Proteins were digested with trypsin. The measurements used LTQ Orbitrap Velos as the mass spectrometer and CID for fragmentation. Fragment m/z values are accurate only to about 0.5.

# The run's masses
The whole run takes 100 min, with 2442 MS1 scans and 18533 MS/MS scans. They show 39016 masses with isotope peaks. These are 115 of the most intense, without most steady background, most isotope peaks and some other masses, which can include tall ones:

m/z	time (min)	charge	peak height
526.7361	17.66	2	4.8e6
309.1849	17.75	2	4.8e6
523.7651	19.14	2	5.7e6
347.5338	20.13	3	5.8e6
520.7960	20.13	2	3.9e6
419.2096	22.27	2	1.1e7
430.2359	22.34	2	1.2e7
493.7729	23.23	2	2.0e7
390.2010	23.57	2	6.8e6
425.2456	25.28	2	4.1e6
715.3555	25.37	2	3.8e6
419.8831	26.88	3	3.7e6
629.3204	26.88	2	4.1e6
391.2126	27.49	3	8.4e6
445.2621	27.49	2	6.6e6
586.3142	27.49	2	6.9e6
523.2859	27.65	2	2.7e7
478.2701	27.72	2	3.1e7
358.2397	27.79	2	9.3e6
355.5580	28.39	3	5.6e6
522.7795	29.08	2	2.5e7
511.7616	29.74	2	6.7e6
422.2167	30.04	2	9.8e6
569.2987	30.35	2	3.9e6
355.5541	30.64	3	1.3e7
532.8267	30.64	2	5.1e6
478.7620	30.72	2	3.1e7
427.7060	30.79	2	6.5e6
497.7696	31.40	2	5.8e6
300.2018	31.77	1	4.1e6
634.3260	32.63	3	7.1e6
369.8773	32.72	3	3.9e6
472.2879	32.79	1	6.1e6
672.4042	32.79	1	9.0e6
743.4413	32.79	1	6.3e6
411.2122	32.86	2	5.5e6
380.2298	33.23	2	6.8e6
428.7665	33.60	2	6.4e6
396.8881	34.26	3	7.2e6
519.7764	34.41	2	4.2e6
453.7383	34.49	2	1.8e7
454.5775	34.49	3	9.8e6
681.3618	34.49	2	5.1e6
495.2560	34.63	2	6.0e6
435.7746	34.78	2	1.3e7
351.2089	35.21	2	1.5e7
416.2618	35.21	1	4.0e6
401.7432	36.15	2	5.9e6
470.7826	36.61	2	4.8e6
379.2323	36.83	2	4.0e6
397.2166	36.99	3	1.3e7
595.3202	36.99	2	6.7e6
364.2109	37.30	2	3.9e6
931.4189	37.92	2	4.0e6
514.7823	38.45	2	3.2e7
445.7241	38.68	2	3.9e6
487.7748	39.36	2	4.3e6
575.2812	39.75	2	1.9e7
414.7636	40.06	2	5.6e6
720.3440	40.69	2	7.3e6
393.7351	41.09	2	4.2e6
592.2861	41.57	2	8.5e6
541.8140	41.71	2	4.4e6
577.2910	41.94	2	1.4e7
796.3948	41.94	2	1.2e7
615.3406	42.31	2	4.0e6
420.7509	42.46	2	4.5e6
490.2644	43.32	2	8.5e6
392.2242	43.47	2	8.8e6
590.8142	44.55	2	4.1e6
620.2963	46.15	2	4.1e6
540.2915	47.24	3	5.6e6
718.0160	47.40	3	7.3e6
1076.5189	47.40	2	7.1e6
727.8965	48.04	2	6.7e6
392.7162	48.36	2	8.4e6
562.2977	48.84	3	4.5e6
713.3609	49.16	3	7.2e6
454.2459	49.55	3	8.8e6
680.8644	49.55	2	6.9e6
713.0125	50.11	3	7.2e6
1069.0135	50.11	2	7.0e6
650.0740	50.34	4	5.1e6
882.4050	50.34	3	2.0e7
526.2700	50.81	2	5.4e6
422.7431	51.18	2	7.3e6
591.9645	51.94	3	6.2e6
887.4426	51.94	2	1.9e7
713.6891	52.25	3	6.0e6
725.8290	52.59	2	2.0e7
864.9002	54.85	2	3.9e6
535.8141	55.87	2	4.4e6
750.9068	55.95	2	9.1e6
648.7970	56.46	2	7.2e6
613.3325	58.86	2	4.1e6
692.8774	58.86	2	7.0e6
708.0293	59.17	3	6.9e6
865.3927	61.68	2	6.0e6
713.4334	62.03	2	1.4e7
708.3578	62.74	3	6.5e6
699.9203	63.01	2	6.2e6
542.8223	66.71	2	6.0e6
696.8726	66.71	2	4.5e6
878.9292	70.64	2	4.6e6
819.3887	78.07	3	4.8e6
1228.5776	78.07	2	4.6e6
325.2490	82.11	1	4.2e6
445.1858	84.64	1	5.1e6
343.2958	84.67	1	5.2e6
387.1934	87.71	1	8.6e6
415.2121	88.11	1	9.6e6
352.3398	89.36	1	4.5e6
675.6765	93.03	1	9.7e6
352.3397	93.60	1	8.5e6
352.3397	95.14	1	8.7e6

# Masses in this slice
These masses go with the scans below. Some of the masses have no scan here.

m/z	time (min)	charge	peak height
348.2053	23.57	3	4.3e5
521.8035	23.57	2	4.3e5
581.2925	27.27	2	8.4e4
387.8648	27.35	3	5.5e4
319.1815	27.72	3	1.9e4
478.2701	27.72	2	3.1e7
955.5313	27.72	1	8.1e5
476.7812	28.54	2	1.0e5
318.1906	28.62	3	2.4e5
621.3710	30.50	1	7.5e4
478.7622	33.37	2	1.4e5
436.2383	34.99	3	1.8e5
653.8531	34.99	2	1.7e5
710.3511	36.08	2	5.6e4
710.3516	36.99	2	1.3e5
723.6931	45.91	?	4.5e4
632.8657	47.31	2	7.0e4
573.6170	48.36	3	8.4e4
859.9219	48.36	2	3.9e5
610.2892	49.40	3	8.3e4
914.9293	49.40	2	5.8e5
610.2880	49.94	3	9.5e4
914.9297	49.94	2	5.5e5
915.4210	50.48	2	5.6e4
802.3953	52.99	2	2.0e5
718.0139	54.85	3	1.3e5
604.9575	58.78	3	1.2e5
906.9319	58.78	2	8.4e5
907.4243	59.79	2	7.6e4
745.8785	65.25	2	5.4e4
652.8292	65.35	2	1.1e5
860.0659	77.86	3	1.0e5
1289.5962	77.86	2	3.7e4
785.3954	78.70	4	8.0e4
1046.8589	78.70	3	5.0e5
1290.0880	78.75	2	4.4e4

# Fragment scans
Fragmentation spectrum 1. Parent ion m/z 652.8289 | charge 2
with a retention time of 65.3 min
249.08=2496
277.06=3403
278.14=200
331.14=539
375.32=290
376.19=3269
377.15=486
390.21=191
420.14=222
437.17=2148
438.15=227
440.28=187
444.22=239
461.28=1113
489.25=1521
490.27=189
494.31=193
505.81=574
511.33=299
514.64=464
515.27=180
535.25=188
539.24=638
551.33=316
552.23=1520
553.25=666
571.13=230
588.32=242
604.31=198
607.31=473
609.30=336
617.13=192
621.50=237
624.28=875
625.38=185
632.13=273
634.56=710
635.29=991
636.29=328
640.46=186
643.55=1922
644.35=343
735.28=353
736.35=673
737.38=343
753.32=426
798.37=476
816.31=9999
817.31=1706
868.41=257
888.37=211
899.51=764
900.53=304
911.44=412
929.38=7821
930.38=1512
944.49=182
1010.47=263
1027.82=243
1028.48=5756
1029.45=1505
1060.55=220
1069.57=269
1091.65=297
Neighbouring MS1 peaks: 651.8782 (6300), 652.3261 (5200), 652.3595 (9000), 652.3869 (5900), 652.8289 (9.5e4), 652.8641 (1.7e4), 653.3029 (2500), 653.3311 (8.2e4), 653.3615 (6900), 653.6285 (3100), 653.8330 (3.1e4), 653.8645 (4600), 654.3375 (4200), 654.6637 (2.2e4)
Rank 1: YLVLYTDFDR
Estimated confidence: 99%
Assignments: 249.08 [a2], 277.06 [b2], 376.19 [b3], 377.15 [b3 isotope], 420.14 [y3-NH3], 437.17 [y3], 438.15 [y3 isotope], 461.28 [a4], 489.25 [b4], 490.27 [b4 isotope], 552.23 [y4], 553.25 [y4 isotope], 624.28 [a5], 635.29 [y5-H2O or b5-NH3], 643.55 [p-H2O++], 735.28 [b6-H2O], 753.32 [b6], 798.37 [y6-H2O], 816.31 [y6], 817.31 [y6 isotope], 868.41 [b7], 911.44 [y7-H2O], 929.38 [y7], 930.38 [y7 isotope], 1010.47 [y8-H2O], 1028.48 [y8], 1029.45 [y8 isotope]

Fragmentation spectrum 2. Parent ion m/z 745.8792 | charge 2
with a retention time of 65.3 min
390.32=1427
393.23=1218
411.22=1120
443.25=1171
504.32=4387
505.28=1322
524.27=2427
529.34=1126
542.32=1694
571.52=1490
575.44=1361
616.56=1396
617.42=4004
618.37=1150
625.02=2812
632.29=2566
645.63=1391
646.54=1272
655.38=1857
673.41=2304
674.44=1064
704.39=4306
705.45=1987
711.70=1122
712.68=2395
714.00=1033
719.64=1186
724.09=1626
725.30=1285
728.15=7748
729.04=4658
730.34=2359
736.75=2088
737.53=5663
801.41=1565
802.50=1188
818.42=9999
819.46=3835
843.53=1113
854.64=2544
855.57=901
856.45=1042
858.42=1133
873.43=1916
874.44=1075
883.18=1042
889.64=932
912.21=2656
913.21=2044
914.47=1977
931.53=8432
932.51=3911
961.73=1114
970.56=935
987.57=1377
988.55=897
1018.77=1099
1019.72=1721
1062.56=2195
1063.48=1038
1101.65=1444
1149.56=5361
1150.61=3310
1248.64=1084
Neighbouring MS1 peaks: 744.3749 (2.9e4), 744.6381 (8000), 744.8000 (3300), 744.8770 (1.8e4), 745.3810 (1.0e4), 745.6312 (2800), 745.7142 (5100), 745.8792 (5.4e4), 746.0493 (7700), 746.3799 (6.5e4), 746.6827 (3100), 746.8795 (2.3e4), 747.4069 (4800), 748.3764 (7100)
Rank 1: ELVSMLNSLNADGK
Estimated confidence: 99%
Assignments: 390.32 [y4], 411.22 [b4-H2O], 504.32 [y5], 505.28 [y5 isotope], 542.32 [b5-H2O], 575.44 [y11++], 617.42 [y6], 618.37 [y6 isotope], 625.02 [y12++], 655.38 [b6-H2O], 673.41 [b6], 674.44 [b6 isotope], 704.39 [y7], 705.45 [y7 isotope], 801.41 [y8-NH3], 818.42 [y8], 819.46 [y8 isotope], 856.45 [b8-H2O], 914.47 [y9-NH3], 931.53 [y9], 932.51 [y9 isotope], 970.56 [b9-NH3], 987.57 [b9], 988.55 [b9 isotope], 1062.56 [y10], 1063.48 [y10 isotope], 1101.65 [b10], 1149.56 [y11], 1150.61 [y11 isotope], 1248.64 [y12]

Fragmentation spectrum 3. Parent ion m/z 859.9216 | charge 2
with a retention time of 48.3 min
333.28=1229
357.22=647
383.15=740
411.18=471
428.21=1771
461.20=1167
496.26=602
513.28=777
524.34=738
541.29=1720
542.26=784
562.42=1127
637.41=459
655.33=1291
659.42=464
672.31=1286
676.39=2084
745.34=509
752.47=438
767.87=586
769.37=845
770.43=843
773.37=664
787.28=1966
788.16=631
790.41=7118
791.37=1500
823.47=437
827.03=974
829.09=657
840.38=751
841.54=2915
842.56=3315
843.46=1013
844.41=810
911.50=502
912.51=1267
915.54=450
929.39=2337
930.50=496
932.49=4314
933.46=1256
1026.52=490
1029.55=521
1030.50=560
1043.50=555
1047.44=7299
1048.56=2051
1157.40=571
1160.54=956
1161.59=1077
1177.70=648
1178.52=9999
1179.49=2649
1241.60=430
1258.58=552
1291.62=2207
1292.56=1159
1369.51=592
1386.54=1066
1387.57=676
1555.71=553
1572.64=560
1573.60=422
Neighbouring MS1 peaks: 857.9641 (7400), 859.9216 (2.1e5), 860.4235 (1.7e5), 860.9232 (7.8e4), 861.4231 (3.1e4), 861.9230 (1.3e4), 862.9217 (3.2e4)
Rank 1: LANEIMDAANNTGSAVK
Estimated confidence: 99%
Assignments: 411.18 [b4-NH3], 428.21 [b4], 461.20 [y5], 513.28 [a5], 541.29 [b5], 542.26 [b5 isotope], 562.42 [y6], 637.41 [y13-H2O++], 655.33 [b6-NH3], 659.42 [y7-NH3], 672.31 [b6], 676.39 [y7], 767.87 [y15++], 769.37 [b7-H2O], 773.37 [y8-NH3], 787.28 [b7], 788.16 [b7 isotope], 790.41 [y8], 791.37 [y8 isotope], 840.38 [b8-H2O], 911.50 [b9-H2O], 915.54 [y10-NH3], 929.39 [b9], 930.50 [b9 isotope], 932.49 [y10], 933.46 [y10 isotope], 1026.52 [b10-NH3], 1029.55 [y11-H2O], 1030.50 [y11-NH3], 1043.50 [b10], 1047.44 [y11], 1048.56 [y11 isotope], 1157.40 [b11], 1160.54 [y12-H2O], 1161.59 [y12-NH3], 1178.52 [y12], 1179.49 [y12 isotope], 1241.60 [b12-NH3], 1258.58 [b12], 1291.62 [y13], 1292.56 [y13 isotope], 1555.71 [b16-NH3], 1572.64 [b16], 1573.60 [b16 isotope]

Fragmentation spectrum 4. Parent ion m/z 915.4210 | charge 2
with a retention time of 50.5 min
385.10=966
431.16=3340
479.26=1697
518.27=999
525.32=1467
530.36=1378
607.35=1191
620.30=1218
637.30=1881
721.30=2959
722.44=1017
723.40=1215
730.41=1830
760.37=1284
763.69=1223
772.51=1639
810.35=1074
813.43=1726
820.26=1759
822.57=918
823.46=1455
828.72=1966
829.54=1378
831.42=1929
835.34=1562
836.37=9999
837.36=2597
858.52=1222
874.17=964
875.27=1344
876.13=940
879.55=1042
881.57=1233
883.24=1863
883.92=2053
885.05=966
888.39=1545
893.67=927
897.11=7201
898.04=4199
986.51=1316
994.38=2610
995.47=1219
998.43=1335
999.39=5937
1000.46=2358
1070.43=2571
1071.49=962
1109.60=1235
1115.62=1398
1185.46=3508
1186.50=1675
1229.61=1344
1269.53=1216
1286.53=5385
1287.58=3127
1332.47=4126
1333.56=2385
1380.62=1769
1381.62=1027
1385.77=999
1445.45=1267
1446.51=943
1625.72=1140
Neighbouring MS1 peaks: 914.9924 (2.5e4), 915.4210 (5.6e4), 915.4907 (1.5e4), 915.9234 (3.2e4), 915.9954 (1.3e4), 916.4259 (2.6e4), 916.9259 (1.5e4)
Rank 1: LAAEIM[Oxidation]DAYN[Deamidated]NQGGAFK
Estimated confidence: 80%
Could also be: LAAEIM[Oxidation]DAYNN[Deamidated]QGGAFK, 20%
Assignments for the leading candidate: 385.10 [b4], 479.26 [y5], 607.35 [y6], 721.30 [y7], 722.44 [y7 isotope], 723.40 [y13++], 760.37 [b7], 813.43 [b8-H2O], 823.46 [y15++], 831.42 [b8], 836.37 [y8], 837.36 [y8 isotope], 994.38 [b9], 995.47 [b9 isotope], 999.39 [y9], 1000.46 [y9 isotope], 1070.43 [y10], 1071.49 [y10 isotope], 1185.46 [y11], 1186.50 [y11 isotope], 1332.47 [y12], 1445.45 [y13], 1446.51 [y13 isotope]

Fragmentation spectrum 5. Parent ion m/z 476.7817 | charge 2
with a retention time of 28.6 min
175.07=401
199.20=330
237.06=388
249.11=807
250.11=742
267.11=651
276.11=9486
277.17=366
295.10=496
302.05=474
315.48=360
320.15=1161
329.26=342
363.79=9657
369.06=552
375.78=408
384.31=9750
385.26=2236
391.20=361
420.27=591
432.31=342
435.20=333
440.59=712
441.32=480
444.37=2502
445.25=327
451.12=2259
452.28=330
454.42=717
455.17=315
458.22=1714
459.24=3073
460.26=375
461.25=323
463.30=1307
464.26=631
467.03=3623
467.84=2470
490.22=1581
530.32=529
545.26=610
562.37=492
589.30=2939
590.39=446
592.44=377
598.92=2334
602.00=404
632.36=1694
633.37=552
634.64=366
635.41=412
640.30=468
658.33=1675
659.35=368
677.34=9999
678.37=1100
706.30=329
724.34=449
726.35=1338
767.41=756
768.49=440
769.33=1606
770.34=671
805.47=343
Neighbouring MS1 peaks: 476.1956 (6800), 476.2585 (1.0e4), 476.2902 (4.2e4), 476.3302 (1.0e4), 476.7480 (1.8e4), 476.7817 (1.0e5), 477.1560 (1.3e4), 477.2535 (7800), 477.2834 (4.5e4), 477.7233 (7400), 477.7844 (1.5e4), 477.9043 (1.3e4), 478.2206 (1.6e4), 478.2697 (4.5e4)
Rank 1: LLHVVDTR
Estimated confidence: 99%
Assignments: 175.07 [y1], 199.20 [a2], 276.11 [y2], 363.79 [y6++], 391.20 [y3], 463.30 [b4], 490.22 [y4], 562.37 [b5], 589.30 [y5], 590.39 [y5 isotope], 677.34 [b6], 678.37 [b6 isotope], 726.35 [y6]

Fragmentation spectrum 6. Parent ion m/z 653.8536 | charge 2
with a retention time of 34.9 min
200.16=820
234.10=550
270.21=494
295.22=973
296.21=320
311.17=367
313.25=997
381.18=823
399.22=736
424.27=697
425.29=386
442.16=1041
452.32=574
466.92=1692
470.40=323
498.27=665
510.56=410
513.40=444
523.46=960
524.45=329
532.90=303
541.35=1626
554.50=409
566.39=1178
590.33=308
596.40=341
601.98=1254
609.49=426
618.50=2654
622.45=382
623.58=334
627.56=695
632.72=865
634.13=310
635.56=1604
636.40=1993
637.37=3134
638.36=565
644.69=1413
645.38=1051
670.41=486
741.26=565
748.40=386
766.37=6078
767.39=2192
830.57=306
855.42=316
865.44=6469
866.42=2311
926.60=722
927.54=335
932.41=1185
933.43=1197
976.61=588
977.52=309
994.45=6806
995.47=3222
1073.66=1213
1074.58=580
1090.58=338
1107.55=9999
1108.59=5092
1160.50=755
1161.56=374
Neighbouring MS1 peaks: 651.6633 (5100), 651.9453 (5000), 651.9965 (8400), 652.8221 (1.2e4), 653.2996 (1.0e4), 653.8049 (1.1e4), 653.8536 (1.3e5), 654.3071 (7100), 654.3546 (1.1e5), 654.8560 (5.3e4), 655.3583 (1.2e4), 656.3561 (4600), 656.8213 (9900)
Rank 1: AKLEVEANAFSK
Estimated confidence: 99%
Assignments: 200.16 [b2], 234.10 [y2], 295.22 [b3-H2O], 313.25 [b3], 381.18 [y3], 424.27 [b4-H2O], 442.16 [b4], 452.32 [y4], 513.40 [a5], 523.46 [b5-H2O], 541.35 [b5], 566.39 [y5], 618.50 [y11++], 637.37 [y6], 638.36 [y6 isotope], 644.69 [p-H2O++], 670.41 [b6], 748.40 [y7-H2O], 766.37 [y7], 767.39 [y7 isotope], 855.42 [b8], 865.44 [y8], 866.42 [y8 isotope], 926.60 [b9], 927.54 [b9 isotope], 976.61 [y9-H2O], 994.45 [y9], 995.47 [y9 isotope], 1073.66 [b10], 1074.58 [b10 isotope], 1090.58 [y10-NH3], 1107.55 [y10], 1108.59 [y10 isotope], 1160.50 [b11], 1161.56 [b11 isotope]

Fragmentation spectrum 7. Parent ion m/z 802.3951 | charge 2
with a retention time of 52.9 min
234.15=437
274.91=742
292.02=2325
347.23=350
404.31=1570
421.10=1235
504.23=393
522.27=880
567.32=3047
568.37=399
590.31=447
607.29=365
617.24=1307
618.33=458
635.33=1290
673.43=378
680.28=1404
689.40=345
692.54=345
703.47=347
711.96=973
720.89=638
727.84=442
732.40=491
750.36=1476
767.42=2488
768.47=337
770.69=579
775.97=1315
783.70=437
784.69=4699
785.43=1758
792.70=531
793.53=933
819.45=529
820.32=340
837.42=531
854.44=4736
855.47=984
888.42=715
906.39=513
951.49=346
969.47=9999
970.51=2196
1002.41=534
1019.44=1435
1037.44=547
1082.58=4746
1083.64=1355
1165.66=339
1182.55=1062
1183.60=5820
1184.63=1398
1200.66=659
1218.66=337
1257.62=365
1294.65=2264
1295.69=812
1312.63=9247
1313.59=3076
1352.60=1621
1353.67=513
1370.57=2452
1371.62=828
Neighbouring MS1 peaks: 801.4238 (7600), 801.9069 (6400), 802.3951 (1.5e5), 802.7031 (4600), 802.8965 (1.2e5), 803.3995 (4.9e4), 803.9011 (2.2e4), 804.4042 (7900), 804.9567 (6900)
Rank 1: YQETLDSSIYGISK
Estimated confidence: 99%
Assignments: 234.15 [y2], 292.02 [b2], 347.23 [y3], 404.31 [y4], 421.10 [b3], 504.23 [b4-H2O], 522.27 [b4], 567.32 [y5], 568.37 [y5 isotope], 607.29 [a5], 617.24 [b5-H2O], 635.33 [b5], 680.28 [y6], 711.96 [y13-H2O++], 720.89 [y13++], 732.40 [b6-H2O], 750.36 [b6], 767.42 [y7], 768.47 [y7 isotope], 793.53 [p-H2O++], 819.45 [b7-H2O], 854.44 [y8], 855.47 [y8 isotope], 906.39 [b8-H2O], 951.49 [y9-H2O], 969.47 [y9], 970.51 [y9 isotope], 1019.44 [b9-H2O], 1037.44 [b9], 1082.58 [y10], 1083.64 [y10 isotope], 1165.66 [y11-H2O], 1182.55 [b10-H2O], 1183.60 [y11], 1184.63 [y11 isotope], 1200.66 [b10], 1257.62 [b11], 1294.65 [y12-H2O], 1295.69 [y12-H2O isotope], 1312.63 [y12], 1313.59 [y12 isotope], 1352.60 [b12-H2O], 1370.57 [b12], 1371.62 [b12 isotope]

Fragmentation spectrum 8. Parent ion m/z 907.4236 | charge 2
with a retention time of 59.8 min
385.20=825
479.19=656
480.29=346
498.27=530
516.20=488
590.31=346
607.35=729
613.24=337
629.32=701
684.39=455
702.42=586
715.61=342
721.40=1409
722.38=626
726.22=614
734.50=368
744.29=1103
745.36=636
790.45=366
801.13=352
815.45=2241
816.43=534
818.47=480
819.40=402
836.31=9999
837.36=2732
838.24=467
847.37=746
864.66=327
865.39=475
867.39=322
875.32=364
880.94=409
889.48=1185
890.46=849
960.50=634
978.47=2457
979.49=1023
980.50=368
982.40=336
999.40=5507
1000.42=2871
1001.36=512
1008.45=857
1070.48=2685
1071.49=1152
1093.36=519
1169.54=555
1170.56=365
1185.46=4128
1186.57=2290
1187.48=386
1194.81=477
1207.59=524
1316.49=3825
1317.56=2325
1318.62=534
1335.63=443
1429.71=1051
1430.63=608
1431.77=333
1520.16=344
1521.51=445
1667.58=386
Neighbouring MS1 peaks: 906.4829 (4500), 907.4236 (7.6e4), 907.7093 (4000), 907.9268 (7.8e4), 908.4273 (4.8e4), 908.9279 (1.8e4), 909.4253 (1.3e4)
Rank 1: LAAEIMDAYN[Deamidated]NQGGAFK
Estimated confidence: 85%
Could also be: LAAEIMDAYNN[Deamidated]QGGAFK, 15%
Assignments for the leading candidate: 385.20 [b4], 479.19 [y5], 498.27 [b5], 590.31 [y6-NH3], 607.35 [y6], 629.32 [b6], 721.40 [y7], 722.38 [y7 isotope], 744.29 [b7], 745.36 [b7 isotope], 815.45 [b8 or y15++], 836.31 [y8], 837.36 [y8 isotope], 960.50 [b9-H2O], 978.47 [b9], 979.49 [b9 isotope], 982.40 [y9-NH3], 999.40 [y9], 1000.42 [y9 isotope], 1070.48 [y10], 1071.49 [y10 isotope], 1093.36 [b10], 1185.46 [y11], 1186.57 [y11 isotope], 1207.59 [b11], 1316.49 [y12], 1335.63 [b12], 1429.71 [y13], 1430.63 [y13 isotope], 1667.58 [b16]

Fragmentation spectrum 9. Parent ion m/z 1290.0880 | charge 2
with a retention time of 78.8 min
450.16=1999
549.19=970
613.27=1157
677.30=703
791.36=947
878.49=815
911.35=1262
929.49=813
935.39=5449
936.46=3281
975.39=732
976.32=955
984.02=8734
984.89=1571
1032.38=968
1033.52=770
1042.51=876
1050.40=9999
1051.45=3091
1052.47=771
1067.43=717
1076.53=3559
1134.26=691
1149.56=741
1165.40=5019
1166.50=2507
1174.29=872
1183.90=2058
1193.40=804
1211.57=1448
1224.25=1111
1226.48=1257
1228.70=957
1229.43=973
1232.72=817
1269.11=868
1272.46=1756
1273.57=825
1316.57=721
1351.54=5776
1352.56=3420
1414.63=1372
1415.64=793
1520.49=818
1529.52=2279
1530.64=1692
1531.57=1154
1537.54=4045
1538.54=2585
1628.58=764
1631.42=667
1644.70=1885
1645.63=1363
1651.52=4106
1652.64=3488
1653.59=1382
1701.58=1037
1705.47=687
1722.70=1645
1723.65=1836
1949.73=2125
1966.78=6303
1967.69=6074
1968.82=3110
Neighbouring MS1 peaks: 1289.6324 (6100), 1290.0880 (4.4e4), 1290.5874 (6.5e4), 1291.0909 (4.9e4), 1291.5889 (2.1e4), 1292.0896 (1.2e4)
Rank 1: NVVDGQPFANWWDN[Deamidated]GSNQVAFGR
Estimated confidence: 98%
Assignments: 450.16 [y4], 549.19 [y5], 613.27 [b6], 677.30 [y6], 791.36 [y7], 878.49 [y8], 911.35 [b9-NH3], 935.39 [y9], 936.46 [y9 isotope], 984.02 [y17++], 1032.38 [y10-H2O], 1033.52 [y10-H2O isotope], 1042.51 [b10], 1050.40 [y10], 1051.45 [y10 isotope], 1067.43 [y19-H2O++], 1076.53 [y19++], 1134.26 [y20++], 1165.40 [y11], 1166.50 [y11 isotope], 1183.90 [y21++], 1351.54 [y12], 1352.56 [y12 isotope], 1414.63 [b12], 1415.64 [b12 isotope], 1520.49 [y13-NH3], 1529.52 [b13], 1530.64 [b13 isotope], 1537.54 [y13], 1538.54 [y13 isotope], 1644.70 [b14], 1645.63 [b14 isotope], 1651.52 [y14], 1652.64 [y14 isotope], 1701.58 [b15], 1722.70 [y15], 1723.65 [y15 isotope], 1949.73 [y17-NH3], 1966.78 [y17], 1967.69 [y17 isotope]

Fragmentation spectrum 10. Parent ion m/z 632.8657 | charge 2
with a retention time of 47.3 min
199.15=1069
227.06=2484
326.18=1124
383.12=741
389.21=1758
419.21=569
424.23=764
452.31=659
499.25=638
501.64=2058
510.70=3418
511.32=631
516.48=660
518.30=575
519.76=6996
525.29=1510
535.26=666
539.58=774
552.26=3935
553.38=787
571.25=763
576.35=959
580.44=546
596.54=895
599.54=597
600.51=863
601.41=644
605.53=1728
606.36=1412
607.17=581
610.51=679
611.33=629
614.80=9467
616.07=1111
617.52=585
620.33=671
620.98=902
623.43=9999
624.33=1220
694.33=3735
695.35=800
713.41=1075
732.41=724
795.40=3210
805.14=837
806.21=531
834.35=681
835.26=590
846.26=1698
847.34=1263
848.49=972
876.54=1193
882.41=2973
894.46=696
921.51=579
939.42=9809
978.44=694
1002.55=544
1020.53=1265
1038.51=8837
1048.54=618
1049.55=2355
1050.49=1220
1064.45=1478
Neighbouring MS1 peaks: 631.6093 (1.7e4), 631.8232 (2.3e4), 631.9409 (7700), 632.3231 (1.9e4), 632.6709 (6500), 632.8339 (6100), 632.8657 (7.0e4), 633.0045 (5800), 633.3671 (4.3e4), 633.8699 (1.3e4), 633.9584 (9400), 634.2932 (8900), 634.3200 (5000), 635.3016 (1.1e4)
Rank 1: LLVGSTAAYTIR
Estimated confidence: 99%
Assignments: 199.15 [a2], 227.06 [b2], 326.18 [b3], 383.12 [b4], 389.21 [y3], 452.31 [b5-H2O], 510.70 [y10-H2O++], 519.76 [y10++], 535.26 [y4-NH3], 552.26 [y4], 571.25 [b6], 576.35 [y11++], 623.43 [y5], 694.33 [y6], 713.41 [b8], 795.40 [y7], 876.54 [b9], 882.41 [y8], 921.51 [y9-H2O], 939.42 [y9], 1020.53 [y10-H2O], 1038.51 [y10]

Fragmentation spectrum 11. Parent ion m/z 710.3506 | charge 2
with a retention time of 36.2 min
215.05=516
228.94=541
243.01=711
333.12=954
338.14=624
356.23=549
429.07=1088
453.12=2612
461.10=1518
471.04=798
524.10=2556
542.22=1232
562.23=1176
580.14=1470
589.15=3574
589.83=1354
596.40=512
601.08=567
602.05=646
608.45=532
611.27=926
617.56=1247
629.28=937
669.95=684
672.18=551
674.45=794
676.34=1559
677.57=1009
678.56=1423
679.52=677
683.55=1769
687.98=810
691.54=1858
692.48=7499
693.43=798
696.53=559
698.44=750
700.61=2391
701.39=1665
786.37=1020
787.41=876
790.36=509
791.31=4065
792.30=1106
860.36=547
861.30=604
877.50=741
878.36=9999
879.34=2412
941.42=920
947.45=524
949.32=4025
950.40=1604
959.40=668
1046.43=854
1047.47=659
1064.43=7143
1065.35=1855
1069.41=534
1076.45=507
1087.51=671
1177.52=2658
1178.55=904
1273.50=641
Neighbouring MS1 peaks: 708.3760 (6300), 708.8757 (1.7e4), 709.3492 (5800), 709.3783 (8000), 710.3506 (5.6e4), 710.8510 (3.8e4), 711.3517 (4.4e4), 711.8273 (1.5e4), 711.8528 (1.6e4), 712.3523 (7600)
Rank 1: EIIDASN[Deamidated]NTGASVK
Estimated confidence: 85%
Could also be: EIIDASNN[Deamidated]TGASVK, 15%
Assignments for the leading candidate: 215.05 [a2], 243.01 [b2], 333.12 [y3], 338.14 [b3-H2O], 356.23 [b3], 453.12 [b4-H2O], 461.10 [y5], 471.04 [b4], 542.22 [b5], 562.23 [y6], 589.15 [y12++], 611.27 [b6-H2O], 629.28 [b6], 676.34 [y7], 791.31 [y8], 792.30 [y8 isotope], 860.36 [y9-H2O], 861.30 [y9-NH3], 878.36 [y9], 879.34 [y9 isotope], 941.42 [b9-H2O], 949.32 [y10], 950.40 [y10 isotope], 959.40 [b9], 1046.43 [y11-H2O], 1064.43 [y11], 1065.35 [y11 isotope], 1069.41 [b11-H2O], 1087.51 [b11], 1177.52 [y12], 1178.55 [y12 isotope], 1273.50 [b13]

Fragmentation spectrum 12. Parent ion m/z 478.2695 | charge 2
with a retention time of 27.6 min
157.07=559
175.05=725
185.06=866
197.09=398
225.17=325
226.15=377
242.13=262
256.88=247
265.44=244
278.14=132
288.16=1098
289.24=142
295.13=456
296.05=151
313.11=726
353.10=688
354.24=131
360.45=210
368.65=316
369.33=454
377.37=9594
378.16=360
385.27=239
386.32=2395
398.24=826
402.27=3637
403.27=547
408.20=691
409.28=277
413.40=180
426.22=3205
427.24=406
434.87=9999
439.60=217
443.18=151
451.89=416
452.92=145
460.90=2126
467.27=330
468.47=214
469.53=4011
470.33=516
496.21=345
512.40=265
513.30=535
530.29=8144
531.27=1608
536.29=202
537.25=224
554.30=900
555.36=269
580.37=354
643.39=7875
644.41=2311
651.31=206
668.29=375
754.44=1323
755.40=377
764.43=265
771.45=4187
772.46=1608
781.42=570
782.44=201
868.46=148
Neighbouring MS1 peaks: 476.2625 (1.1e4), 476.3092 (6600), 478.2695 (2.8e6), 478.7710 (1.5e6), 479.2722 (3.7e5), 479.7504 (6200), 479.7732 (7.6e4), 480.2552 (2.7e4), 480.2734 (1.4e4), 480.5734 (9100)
Rank 1: SPQLQNLR
Estimated confidence: 99%
Assignments: 175.05 [y1], 185.06 [b2], 288.16 [y2], 295.13 [b3-H2O], 313.11 [b3], 385.27 [y3-NH3], 386.32 [y6++], 398.24 [a4], 402.27 [y3], 403.27 [y3 isotope], 408.20 [b4-H2O], 426.22 [b4], 427.24 [b4 isotope], 434.87 [y7++], 469.53 [p-H2O++], 513.30 [y4-NH3], 530.29 [y4], 531.27 [y4 isotope], 536.29 [b5-H2O], 537.25 [b5-NH3], 554.30 [b5], 555.36 [b5 isotope], 643.39 [y5], 644.41 [y5 isotope], 651.31 [b6-NH3], 668.29 [b6], 754.44 [y6-NH3], 755.40 [y6-NH3 isotope], 764.43 [b7-NH3], 771.45 [y6], 772.46 [y6 isotope], 781.42 [b7], 782.44 [b7 isotope]

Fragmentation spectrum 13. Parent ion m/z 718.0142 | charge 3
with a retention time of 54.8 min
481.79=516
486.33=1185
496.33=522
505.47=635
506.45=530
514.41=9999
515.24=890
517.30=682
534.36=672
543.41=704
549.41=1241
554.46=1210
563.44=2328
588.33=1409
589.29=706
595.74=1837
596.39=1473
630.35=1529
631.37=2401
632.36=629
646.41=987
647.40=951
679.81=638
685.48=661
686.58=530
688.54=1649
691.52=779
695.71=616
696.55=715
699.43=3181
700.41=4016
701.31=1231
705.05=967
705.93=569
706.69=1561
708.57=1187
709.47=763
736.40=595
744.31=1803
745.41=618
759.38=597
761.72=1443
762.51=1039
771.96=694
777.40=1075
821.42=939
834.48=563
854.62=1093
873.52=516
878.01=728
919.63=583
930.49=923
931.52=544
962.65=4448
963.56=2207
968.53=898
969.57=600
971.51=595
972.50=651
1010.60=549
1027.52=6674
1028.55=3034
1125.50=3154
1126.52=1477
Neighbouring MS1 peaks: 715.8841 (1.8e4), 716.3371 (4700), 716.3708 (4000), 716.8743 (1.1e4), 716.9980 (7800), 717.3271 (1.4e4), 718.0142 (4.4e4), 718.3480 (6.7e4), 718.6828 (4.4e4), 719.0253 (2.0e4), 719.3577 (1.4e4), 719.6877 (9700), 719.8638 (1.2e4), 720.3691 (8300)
Rank 1: unidentified

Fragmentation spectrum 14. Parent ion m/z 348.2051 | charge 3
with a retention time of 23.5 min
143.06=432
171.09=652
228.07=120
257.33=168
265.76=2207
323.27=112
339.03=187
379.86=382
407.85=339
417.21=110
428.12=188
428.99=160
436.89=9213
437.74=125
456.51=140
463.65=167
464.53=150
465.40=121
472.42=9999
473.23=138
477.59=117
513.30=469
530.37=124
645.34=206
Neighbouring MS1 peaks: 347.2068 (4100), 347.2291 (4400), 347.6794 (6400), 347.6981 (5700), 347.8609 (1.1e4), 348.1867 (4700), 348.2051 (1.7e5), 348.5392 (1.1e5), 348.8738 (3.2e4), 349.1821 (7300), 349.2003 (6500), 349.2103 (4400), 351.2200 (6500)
Rank 1: VANIDINRK
Estimated confidence: 99%
Assignments: 171.09 [b2], 265.76 [y4++], 379.86 [y6++], 436.89 [y7++], 472.42 [y8++], 530.37 [y4], 645.34 [y5]

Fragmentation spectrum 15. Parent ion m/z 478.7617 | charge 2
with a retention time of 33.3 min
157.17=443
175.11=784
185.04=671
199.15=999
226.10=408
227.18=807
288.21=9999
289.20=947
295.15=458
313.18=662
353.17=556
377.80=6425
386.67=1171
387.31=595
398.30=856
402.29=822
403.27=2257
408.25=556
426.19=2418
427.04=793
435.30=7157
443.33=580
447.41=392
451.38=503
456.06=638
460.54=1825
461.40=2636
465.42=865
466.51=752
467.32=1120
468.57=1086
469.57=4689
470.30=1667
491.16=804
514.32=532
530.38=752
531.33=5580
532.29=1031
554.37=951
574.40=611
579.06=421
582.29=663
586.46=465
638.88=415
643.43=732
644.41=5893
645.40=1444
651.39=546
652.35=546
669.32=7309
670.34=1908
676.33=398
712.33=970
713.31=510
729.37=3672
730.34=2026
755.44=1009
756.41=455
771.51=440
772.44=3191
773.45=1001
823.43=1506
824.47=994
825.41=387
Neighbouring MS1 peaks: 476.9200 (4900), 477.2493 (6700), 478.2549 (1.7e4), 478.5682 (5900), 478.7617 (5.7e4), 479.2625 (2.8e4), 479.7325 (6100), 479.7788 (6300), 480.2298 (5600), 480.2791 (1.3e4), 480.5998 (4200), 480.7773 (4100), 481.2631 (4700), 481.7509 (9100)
Against scan 12, this peptide measures about 0.98 Da heavier. The peaks in common include that scan's b2, b3, b4, b5, y1, y2, y6++ and y7++.
Rank 1: SPQLQN[Deamidated]LR
Estimated confidence: 85%
Could also be: SPQLENLR, 10%
Assignments for the leading candidate: 175.11 [y1], 185.04 [b2], 288.21 [y2], 295.15 [b3-H2O], 313.18 [b3], 386.67 [y6++], 403.27 [y3], 408.25 [b4-H2O], 426.19 [b4], 427.04 [b4 isotope], 435.30 [y7++], 469.57 [p-H2O++], 514.32 [y4-NH3], 531.33 [y4], 532.29 [y4 isotope], 554.37 [b5], 644.41 [y5], 645.40 [y5 isotope], 651.39 [b6-H2O], 652.35 [b6-NH3], 669.32 [b6], 670.34 [b6 isotope], 755.44 [y6-NH3], 756.41 [y6-NH3 isotope], 772.44 [y6], 773.45 [y6 isotope]

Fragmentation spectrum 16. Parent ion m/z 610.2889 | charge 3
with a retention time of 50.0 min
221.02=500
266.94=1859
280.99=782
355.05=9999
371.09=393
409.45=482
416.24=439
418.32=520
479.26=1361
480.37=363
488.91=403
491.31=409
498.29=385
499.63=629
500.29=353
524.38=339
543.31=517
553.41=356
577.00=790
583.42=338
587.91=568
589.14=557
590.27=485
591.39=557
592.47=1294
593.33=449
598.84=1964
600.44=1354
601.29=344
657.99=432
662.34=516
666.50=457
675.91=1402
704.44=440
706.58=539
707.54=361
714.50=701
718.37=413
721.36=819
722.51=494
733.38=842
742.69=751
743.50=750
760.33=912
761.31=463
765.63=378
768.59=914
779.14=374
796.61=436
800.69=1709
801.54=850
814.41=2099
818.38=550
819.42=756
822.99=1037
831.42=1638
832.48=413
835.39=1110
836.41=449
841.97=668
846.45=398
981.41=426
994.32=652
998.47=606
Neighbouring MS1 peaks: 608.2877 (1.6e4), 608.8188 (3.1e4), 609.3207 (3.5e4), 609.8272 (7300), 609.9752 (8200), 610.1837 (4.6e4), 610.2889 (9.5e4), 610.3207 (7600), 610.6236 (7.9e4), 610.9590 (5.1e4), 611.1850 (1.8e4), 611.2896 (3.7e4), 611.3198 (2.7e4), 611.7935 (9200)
Compared with scan 8, this peptide measures about 15.01 Da heavier. Recurring here: scan 8's b5, y5 and y7.
Rank 1: LAAEIM[Oxidation]DAYNNQGGAFK
Estimated confidence: 99%
Assignments: 416.24 [b8++], 418.32 [y8++], 479.26 [y5], 498.29 [b5], 675.91 [b12++], 721.36 [y7], 722.51 [y7 isotope], 760.33 [b7], 761.31 [b7 isotope], 768.59 [b15++], 822.99 [y15++], 831.42 [b8], 832.48 [b8 isotope], 835.39 [y8], 836.41 [y8 isotope], 998.47 [y9]

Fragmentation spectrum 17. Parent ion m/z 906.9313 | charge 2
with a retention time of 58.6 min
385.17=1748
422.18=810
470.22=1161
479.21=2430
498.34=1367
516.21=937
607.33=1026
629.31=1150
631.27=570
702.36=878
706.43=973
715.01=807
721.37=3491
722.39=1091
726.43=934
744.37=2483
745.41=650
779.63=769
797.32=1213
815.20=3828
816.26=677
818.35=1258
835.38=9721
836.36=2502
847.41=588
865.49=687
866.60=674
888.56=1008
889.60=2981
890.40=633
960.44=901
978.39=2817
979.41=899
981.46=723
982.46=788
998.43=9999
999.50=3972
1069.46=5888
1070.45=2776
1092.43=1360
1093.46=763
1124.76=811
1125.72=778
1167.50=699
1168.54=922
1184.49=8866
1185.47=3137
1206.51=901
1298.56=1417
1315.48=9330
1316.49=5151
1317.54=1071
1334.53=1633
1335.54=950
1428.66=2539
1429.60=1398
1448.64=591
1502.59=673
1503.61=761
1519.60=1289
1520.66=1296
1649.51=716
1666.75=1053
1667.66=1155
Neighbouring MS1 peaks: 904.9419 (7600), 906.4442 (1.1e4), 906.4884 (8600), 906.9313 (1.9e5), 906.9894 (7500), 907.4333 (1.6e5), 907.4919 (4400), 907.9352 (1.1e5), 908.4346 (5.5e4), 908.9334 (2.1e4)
Relative to scan 8, this peptide measures about 0.98 Da lighter. Recurring here: scan 8's b4, b5, b6, b7, b9, y5, y6 and y7.
Rank 1: LAAEIMDAYNNQGGAFK
Estimated confidence: 99%
Assignments: 385.17 [b4], 422.18 [y4], 470.22 [a5], 479.21 [y5], 498.34 [b5], 607.33 [y6], 629.31 [b6], 715.01 [y13++], 721.37 [y7], 722.39 [y7 isotope], 726.43 [b7-H2O], 744.37 [b7], 745.41 [b7 isotope], 779.63 [y14++], 797.32 [b8-H2O], 815.20 [y15++ or b8], 818.35 [y8-NH3], 835.38 [y8], 836.36 [y8 isotope], 960.44 [b9-H2O], 978.39 [b9], 979.41 [b9 isotope], 981.46 [y9-NH3], 998.43 [y9], 999.50 [y9 isotope], 1069.46 [y10], 1070.45 [y10 isotope], 1092.43 [b10], 1093.46 [b10 isotope], 1167.50 [y11-NH3], 1184.49 [y11], 1185.47 [y11 isotope], 1206.51 [b11], 1298.56 [y12-NH3], 1315.48 [y12], 1316.49 [y12 isotope], 1334.53 [b12], 1335.54 [b12 isotope], 1428.66 [y13], 1429.60 [y13 isotope], 1448.64 [b14], 1502.59 [b15-NH3], 1503.61 [b15-NH3 isotope], 1519.60 [b15], 1520.66 [b15 isotope], 1666.75 [b16], 1667.66 [b16 isotope]

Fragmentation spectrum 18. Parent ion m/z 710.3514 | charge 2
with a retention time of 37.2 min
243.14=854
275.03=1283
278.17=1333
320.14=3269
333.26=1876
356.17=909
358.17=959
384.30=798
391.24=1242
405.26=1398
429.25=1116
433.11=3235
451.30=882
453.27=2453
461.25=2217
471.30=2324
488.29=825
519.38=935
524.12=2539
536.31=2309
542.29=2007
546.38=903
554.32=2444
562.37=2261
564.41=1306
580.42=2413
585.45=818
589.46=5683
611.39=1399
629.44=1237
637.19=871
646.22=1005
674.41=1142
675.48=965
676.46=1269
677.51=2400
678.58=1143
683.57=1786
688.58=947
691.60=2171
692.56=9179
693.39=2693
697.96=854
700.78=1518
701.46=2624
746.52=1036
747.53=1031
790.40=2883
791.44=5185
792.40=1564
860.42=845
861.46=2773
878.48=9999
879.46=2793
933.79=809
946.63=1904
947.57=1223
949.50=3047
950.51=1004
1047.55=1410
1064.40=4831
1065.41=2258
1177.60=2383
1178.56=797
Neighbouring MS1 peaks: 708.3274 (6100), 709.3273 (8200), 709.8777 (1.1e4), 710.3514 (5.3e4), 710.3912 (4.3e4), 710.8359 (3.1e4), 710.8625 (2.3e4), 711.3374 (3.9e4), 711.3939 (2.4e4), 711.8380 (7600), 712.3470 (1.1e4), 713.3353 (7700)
Rank 1: EIIDASNN[Deamidated]TGASVK
Estimated confidence: 50%
Could also be: EIIDASN[Deamidated]NTGASVK, 50%
Assignments for the leading candidate: 243.14 [b2], 333.26 [y3], 356.17 [b3], 453.27 [b4-H2O], 461.25 [y5], 471.30 [b4], 542.29 [b5], 562.37 [y6], 589.46 [y12++], 611.39 [b6-H2O], 629.44 [b6], 677.51 [y7], 678.58 [y7 isotope], 701.46 [p-H2O++], 791.44 [y8], 792.40 [y8 isotope], 860.42 [y9-H2O], 861.46 [y9-NH3], 878.48 [y9], 879.46 [y9 isotope], 949.50 [y10], 950.51 [y10 isotope], 1047.55 [y11-NH3], 1064.40 [y11], 1065.41 [y11 isotope], 1177.60 [y12], 1178.56 [y12 isotope]

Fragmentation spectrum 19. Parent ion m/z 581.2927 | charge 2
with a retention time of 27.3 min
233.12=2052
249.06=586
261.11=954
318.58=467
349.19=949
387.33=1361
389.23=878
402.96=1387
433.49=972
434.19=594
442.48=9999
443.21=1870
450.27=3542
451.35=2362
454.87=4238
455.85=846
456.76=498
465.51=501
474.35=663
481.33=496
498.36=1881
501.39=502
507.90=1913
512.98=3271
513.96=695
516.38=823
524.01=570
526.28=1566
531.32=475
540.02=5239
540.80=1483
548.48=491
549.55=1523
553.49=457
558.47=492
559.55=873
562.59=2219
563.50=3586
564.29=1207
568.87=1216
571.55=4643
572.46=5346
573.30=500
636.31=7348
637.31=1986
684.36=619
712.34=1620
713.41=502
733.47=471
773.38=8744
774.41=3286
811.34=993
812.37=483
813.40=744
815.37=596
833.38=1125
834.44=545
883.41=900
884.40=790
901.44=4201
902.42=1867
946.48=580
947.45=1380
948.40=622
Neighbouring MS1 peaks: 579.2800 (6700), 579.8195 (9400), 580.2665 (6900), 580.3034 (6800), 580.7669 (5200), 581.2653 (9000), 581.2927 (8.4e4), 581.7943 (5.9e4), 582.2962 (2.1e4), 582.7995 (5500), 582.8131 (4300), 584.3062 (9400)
Rank 1: FIQHWTSSR
Estimated confidence: 99%
Assignments: 233.12 [a2], 261.11 [b2], 318.58 [y5++], 349.19 [y3], 387.33 [y6++], 389.23 [b3], 450.27 [y4], 507.90 [y8++], 526.28 [b4], 572.46 [p-H2O++], 636.31 [y5], 637.31 [y5 isotope], 684.36 [a5], 712.34 [b5], 713.41 [b5 isotope], 773.38 [y6], 774.41 [y6 isotope], 813.40 [b6], 883.41 [b7-NH3 or y7-H2O], 901.44 [y7], 902.42 [y7 isotope]

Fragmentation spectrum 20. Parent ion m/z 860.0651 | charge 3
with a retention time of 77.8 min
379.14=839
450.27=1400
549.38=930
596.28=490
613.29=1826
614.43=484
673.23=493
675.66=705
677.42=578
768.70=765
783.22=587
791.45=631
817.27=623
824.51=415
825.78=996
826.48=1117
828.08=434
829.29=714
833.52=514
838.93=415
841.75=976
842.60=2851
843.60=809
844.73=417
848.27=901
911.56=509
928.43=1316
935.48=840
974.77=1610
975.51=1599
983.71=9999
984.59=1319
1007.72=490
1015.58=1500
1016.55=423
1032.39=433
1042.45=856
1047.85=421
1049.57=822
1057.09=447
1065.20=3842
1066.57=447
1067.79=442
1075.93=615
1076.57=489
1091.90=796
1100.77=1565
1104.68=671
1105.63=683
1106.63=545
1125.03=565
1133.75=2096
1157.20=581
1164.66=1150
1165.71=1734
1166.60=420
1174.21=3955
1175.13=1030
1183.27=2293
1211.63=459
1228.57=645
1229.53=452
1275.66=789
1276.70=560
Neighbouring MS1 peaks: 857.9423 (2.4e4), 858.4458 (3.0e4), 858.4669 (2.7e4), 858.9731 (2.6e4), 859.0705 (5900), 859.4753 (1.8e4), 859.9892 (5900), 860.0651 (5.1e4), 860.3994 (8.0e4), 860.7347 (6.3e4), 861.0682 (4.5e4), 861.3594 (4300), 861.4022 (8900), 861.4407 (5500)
Relative to scan 9, this peptide measures about 0.99 Da lighter. Shared peaks include that scan's b6, b10, y4, y5, y6, y7, y9 and y17++.
Rank 1: NVVDGQPFANWWDNGSNQVAFGR
Estimated confidence: 99%
Assignments: 379.14 [y3], 450.27 [y4], 549.38 [y5], 596.28 [b6-NH3], 613.29 [b6], 614.43 [b6 isotope], 677.42 [y6], 791.45 [y7], 825.78 [y14++], 928.43 [b9], 935.48 [y9], 983.71 [y17++], 1015.58 [b18++], 1042.45 [b10], 1049.57 [y10], 1065.20 [b19++], 1075.93 [y19++], 1100.77 [b20++], 1133.75 [y20++], 1164.66 [y11], 1174.21 [b21++], 1183.27 [y21++], 1228.57 [b11], 1229.53 [b11 isotope]

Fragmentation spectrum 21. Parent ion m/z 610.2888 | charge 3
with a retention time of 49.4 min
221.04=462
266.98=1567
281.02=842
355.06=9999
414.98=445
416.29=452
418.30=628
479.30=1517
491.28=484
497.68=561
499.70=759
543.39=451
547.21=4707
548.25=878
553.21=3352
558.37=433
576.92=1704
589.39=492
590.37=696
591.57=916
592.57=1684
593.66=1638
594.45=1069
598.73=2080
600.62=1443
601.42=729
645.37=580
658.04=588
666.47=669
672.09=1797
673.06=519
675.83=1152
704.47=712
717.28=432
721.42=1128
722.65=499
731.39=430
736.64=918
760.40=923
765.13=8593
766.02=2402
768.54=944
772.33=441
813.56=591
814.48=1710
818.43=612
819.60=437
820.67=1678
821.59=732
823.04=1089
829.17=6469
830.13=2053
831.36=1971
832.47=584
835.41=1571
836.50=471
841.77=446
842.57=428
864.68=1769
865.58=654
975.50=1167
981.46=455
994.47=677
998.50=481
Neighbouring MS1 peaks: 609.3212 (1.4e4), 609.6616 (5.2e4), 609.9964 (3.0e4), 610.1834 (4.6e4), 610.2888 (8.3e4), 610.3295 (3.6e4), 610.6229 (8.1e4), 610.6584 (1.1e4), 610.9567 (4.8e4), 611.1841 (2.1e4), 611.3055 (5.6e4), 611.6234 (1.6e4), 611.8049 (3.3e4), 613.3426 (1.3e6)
Same precursor as scan 16. The peaks in common include that scan's b12++, b15++, y5, y7, y8, y8++, y9 and y15++.
Rank 1: LAAEIM[Oxidation]DAYNNQGGAFK
Estimated confidence: 99%
Assignments: 416.29 [b8++], 418.30 [y8++], 479.30 [y5], 499.70 [y9++], 589.39 [y6-H2O], 590.37 [y6-NH3], 645.37 [b6], 666.47 [y12++], 675.83 [b12++], 721.42 [y7], 760.40 [b7], 768.54 [b15++], 823.04 [y15++], 835.41 [y8], 836.50 [y8 isotope], 994.47 [b9], 998.50 [y9]

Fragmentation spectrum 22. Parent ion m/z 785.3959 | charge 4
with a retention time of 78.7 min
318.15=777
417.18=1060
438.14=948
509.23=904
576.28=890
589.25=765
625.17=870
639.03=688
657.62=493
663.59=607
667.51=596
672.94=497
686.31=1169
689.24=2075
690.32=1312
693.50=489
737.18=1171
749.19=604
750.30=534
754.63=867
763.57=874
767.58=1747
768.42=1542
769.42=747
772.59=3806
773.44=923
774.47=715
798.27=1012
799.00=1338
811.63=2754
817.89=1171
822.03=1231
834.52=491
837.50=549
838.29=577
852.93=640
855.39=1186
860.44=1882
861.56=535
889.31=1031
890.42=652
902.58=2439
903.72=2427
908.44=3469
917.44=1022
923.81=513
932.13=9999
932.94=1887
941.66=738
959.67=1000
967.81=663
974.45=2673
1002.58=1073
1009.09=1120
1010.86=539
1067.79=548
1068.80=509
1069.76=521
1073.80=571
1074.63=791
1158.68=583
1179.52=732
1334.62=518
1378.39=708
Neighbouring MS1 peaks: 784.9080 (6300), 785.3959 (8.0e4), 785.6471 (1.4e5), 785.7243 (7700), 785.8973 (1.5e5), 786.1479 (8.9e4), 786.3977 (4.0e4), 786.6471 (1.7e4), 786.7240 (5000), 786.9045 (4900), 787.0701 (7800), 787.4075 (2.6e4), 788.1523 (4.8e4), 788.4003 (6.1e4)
Rank 1: AFVVPGFTDADGVGYVAQGEGVLTVIENGEK
Estimated confidence: 90%
Assignments: 318.15 [b3], 417.18 [b4], 576.28 [y5], 672.94 [y13++], 689.24 [y6], 763.57 [y15-H2O++], 772.59 [y15++], 798.27 [b16++], 822.03 [y16++], 889.31 [y8], 890.42 [y8 isotope], 917.44 [b19-H2O++ or b9-NH3], 932.13 [y18++], 1002.58 [y9], 1067.79 [y21++], 1158.68 [y11]

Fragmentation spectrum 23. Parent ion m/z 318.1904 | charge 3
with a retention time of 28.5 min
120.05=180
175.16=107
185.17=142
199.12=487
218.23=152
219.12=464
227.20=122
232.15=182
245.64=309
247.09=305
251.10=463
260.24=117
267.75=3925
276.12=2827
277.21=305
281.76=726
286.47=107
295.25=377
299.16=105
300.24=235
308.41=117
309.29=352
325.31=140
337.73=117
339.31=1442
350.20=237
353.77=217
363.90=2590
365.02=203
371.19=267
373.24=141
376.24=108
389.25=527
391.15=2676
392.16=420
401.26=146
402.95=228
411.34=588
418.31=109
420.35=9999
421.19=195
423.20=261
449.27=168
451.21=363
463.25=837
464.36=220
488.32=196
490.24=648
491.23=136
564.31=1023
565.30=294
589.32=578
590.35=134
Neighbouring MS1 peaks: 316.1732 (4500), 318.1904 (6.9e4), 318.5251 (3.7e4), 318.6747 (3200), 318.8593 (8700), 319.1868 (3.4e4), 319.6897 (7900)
Same neutral mass as scan 5, at another charge and at about the same time. Recurring here: scan 5's b4, y2, y3, y4, y5 and y6++.
Rank 1: LLHVVDTR
Estimated confidence: 99%
Assignments: 199.12 [a2], 245.64 [y4++], 276.12 [y2], 281.76 [b5++], 295.25 [y5++], 339.31 [b6++], 363.90 [y6++], 391.15 [y3], 392.16 [y3 isotope], 420.35 [y7++], 463.25 [b4], 464.36 [b4 isotope], 490.24 [y4], 491.23 [y4 isotope], 589.32 [y5], 590.35 [y5 isotope]

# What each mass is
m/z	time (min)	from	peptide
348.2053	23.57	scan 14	VANIDINRK
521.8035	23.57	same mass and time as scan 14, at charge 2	VANIDINRK
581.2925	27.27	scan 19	FIQHWTSSR
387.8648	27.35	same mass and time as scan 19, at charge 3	FIQHWTSSR
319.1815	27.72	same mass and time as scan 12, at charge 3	SPQLQNLR
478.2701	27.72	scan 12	SPQLQNLR
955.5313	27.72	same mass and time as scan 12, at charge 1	SPQLQNLR
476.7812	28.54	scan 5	LLHVVDTR
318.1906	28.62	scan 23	LLHVVDTR
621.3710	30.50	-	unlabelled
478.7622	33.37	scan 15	SPQLQN[Deamidated]LR
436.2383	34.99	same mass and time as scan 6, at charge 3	AKLEVEANAFSK
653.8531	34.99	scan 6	AKLEVEANAFSK
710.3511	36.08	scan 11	EIIDASN[Deamidated]NTGASVK (site uncertain)
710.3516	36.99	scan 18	EIIDASNN[Deamidated]TGASVK (site uncertain)
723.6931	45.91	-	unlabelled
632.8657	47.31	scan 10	LLVGSTAAYTIR
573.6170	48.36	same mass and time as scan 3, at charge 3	LANEIMDAANNTGSAVK
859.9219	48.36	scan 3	LANEIMDAANNTGSAVK
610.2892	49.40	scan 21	LAAEIM[Oxidation]DAYNNQGGAFK
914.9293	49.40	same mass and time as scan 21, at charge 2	LAAEIM[Oxidation]DAYNNQGGAFK
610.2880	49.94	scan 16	LAAEIM[Oxidation]DAYNNQGGAFK
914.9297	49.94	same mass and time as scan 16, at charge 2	LAAEIM[Oxidation]DAYNNQGGAFK
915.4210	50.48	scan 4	LAAEIM[Oxidation]DAYN[Deamidated]NQGGAFK (site uncertain)
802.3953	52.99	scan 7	YQETLDSSIYGISK
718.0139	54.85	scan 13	unlabelled
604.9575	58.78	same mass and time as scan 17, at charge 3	LAAEIMDAYNNQGGAFK
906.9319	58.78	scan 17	LAAEIMDAYNNQGGAFK
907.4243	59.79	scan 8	LAAEIMDAYN[Deamidated]NQGGAFK (site uncertain)
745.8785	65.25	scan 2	ELVSMLNSLNADGK
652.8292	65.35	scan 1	YLVLYTDFDR
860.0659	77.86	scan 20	NVVDGQPFANWWDNGSNQVAFGR
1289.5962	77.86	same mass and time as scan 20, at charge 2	NVVDGQPFANWWDNGSNQVAFGR
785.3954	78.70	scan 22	AFVVPGFTDADGVGYVAQGEGVLTVIENGEK
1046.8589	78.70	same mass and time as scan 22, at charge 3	AFVVPGFTDADGVGYVAQGEGVLTVIENGEK
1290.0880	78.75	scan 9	NVVDGQPFANWWDN[Deamidated]GSNQVAFGR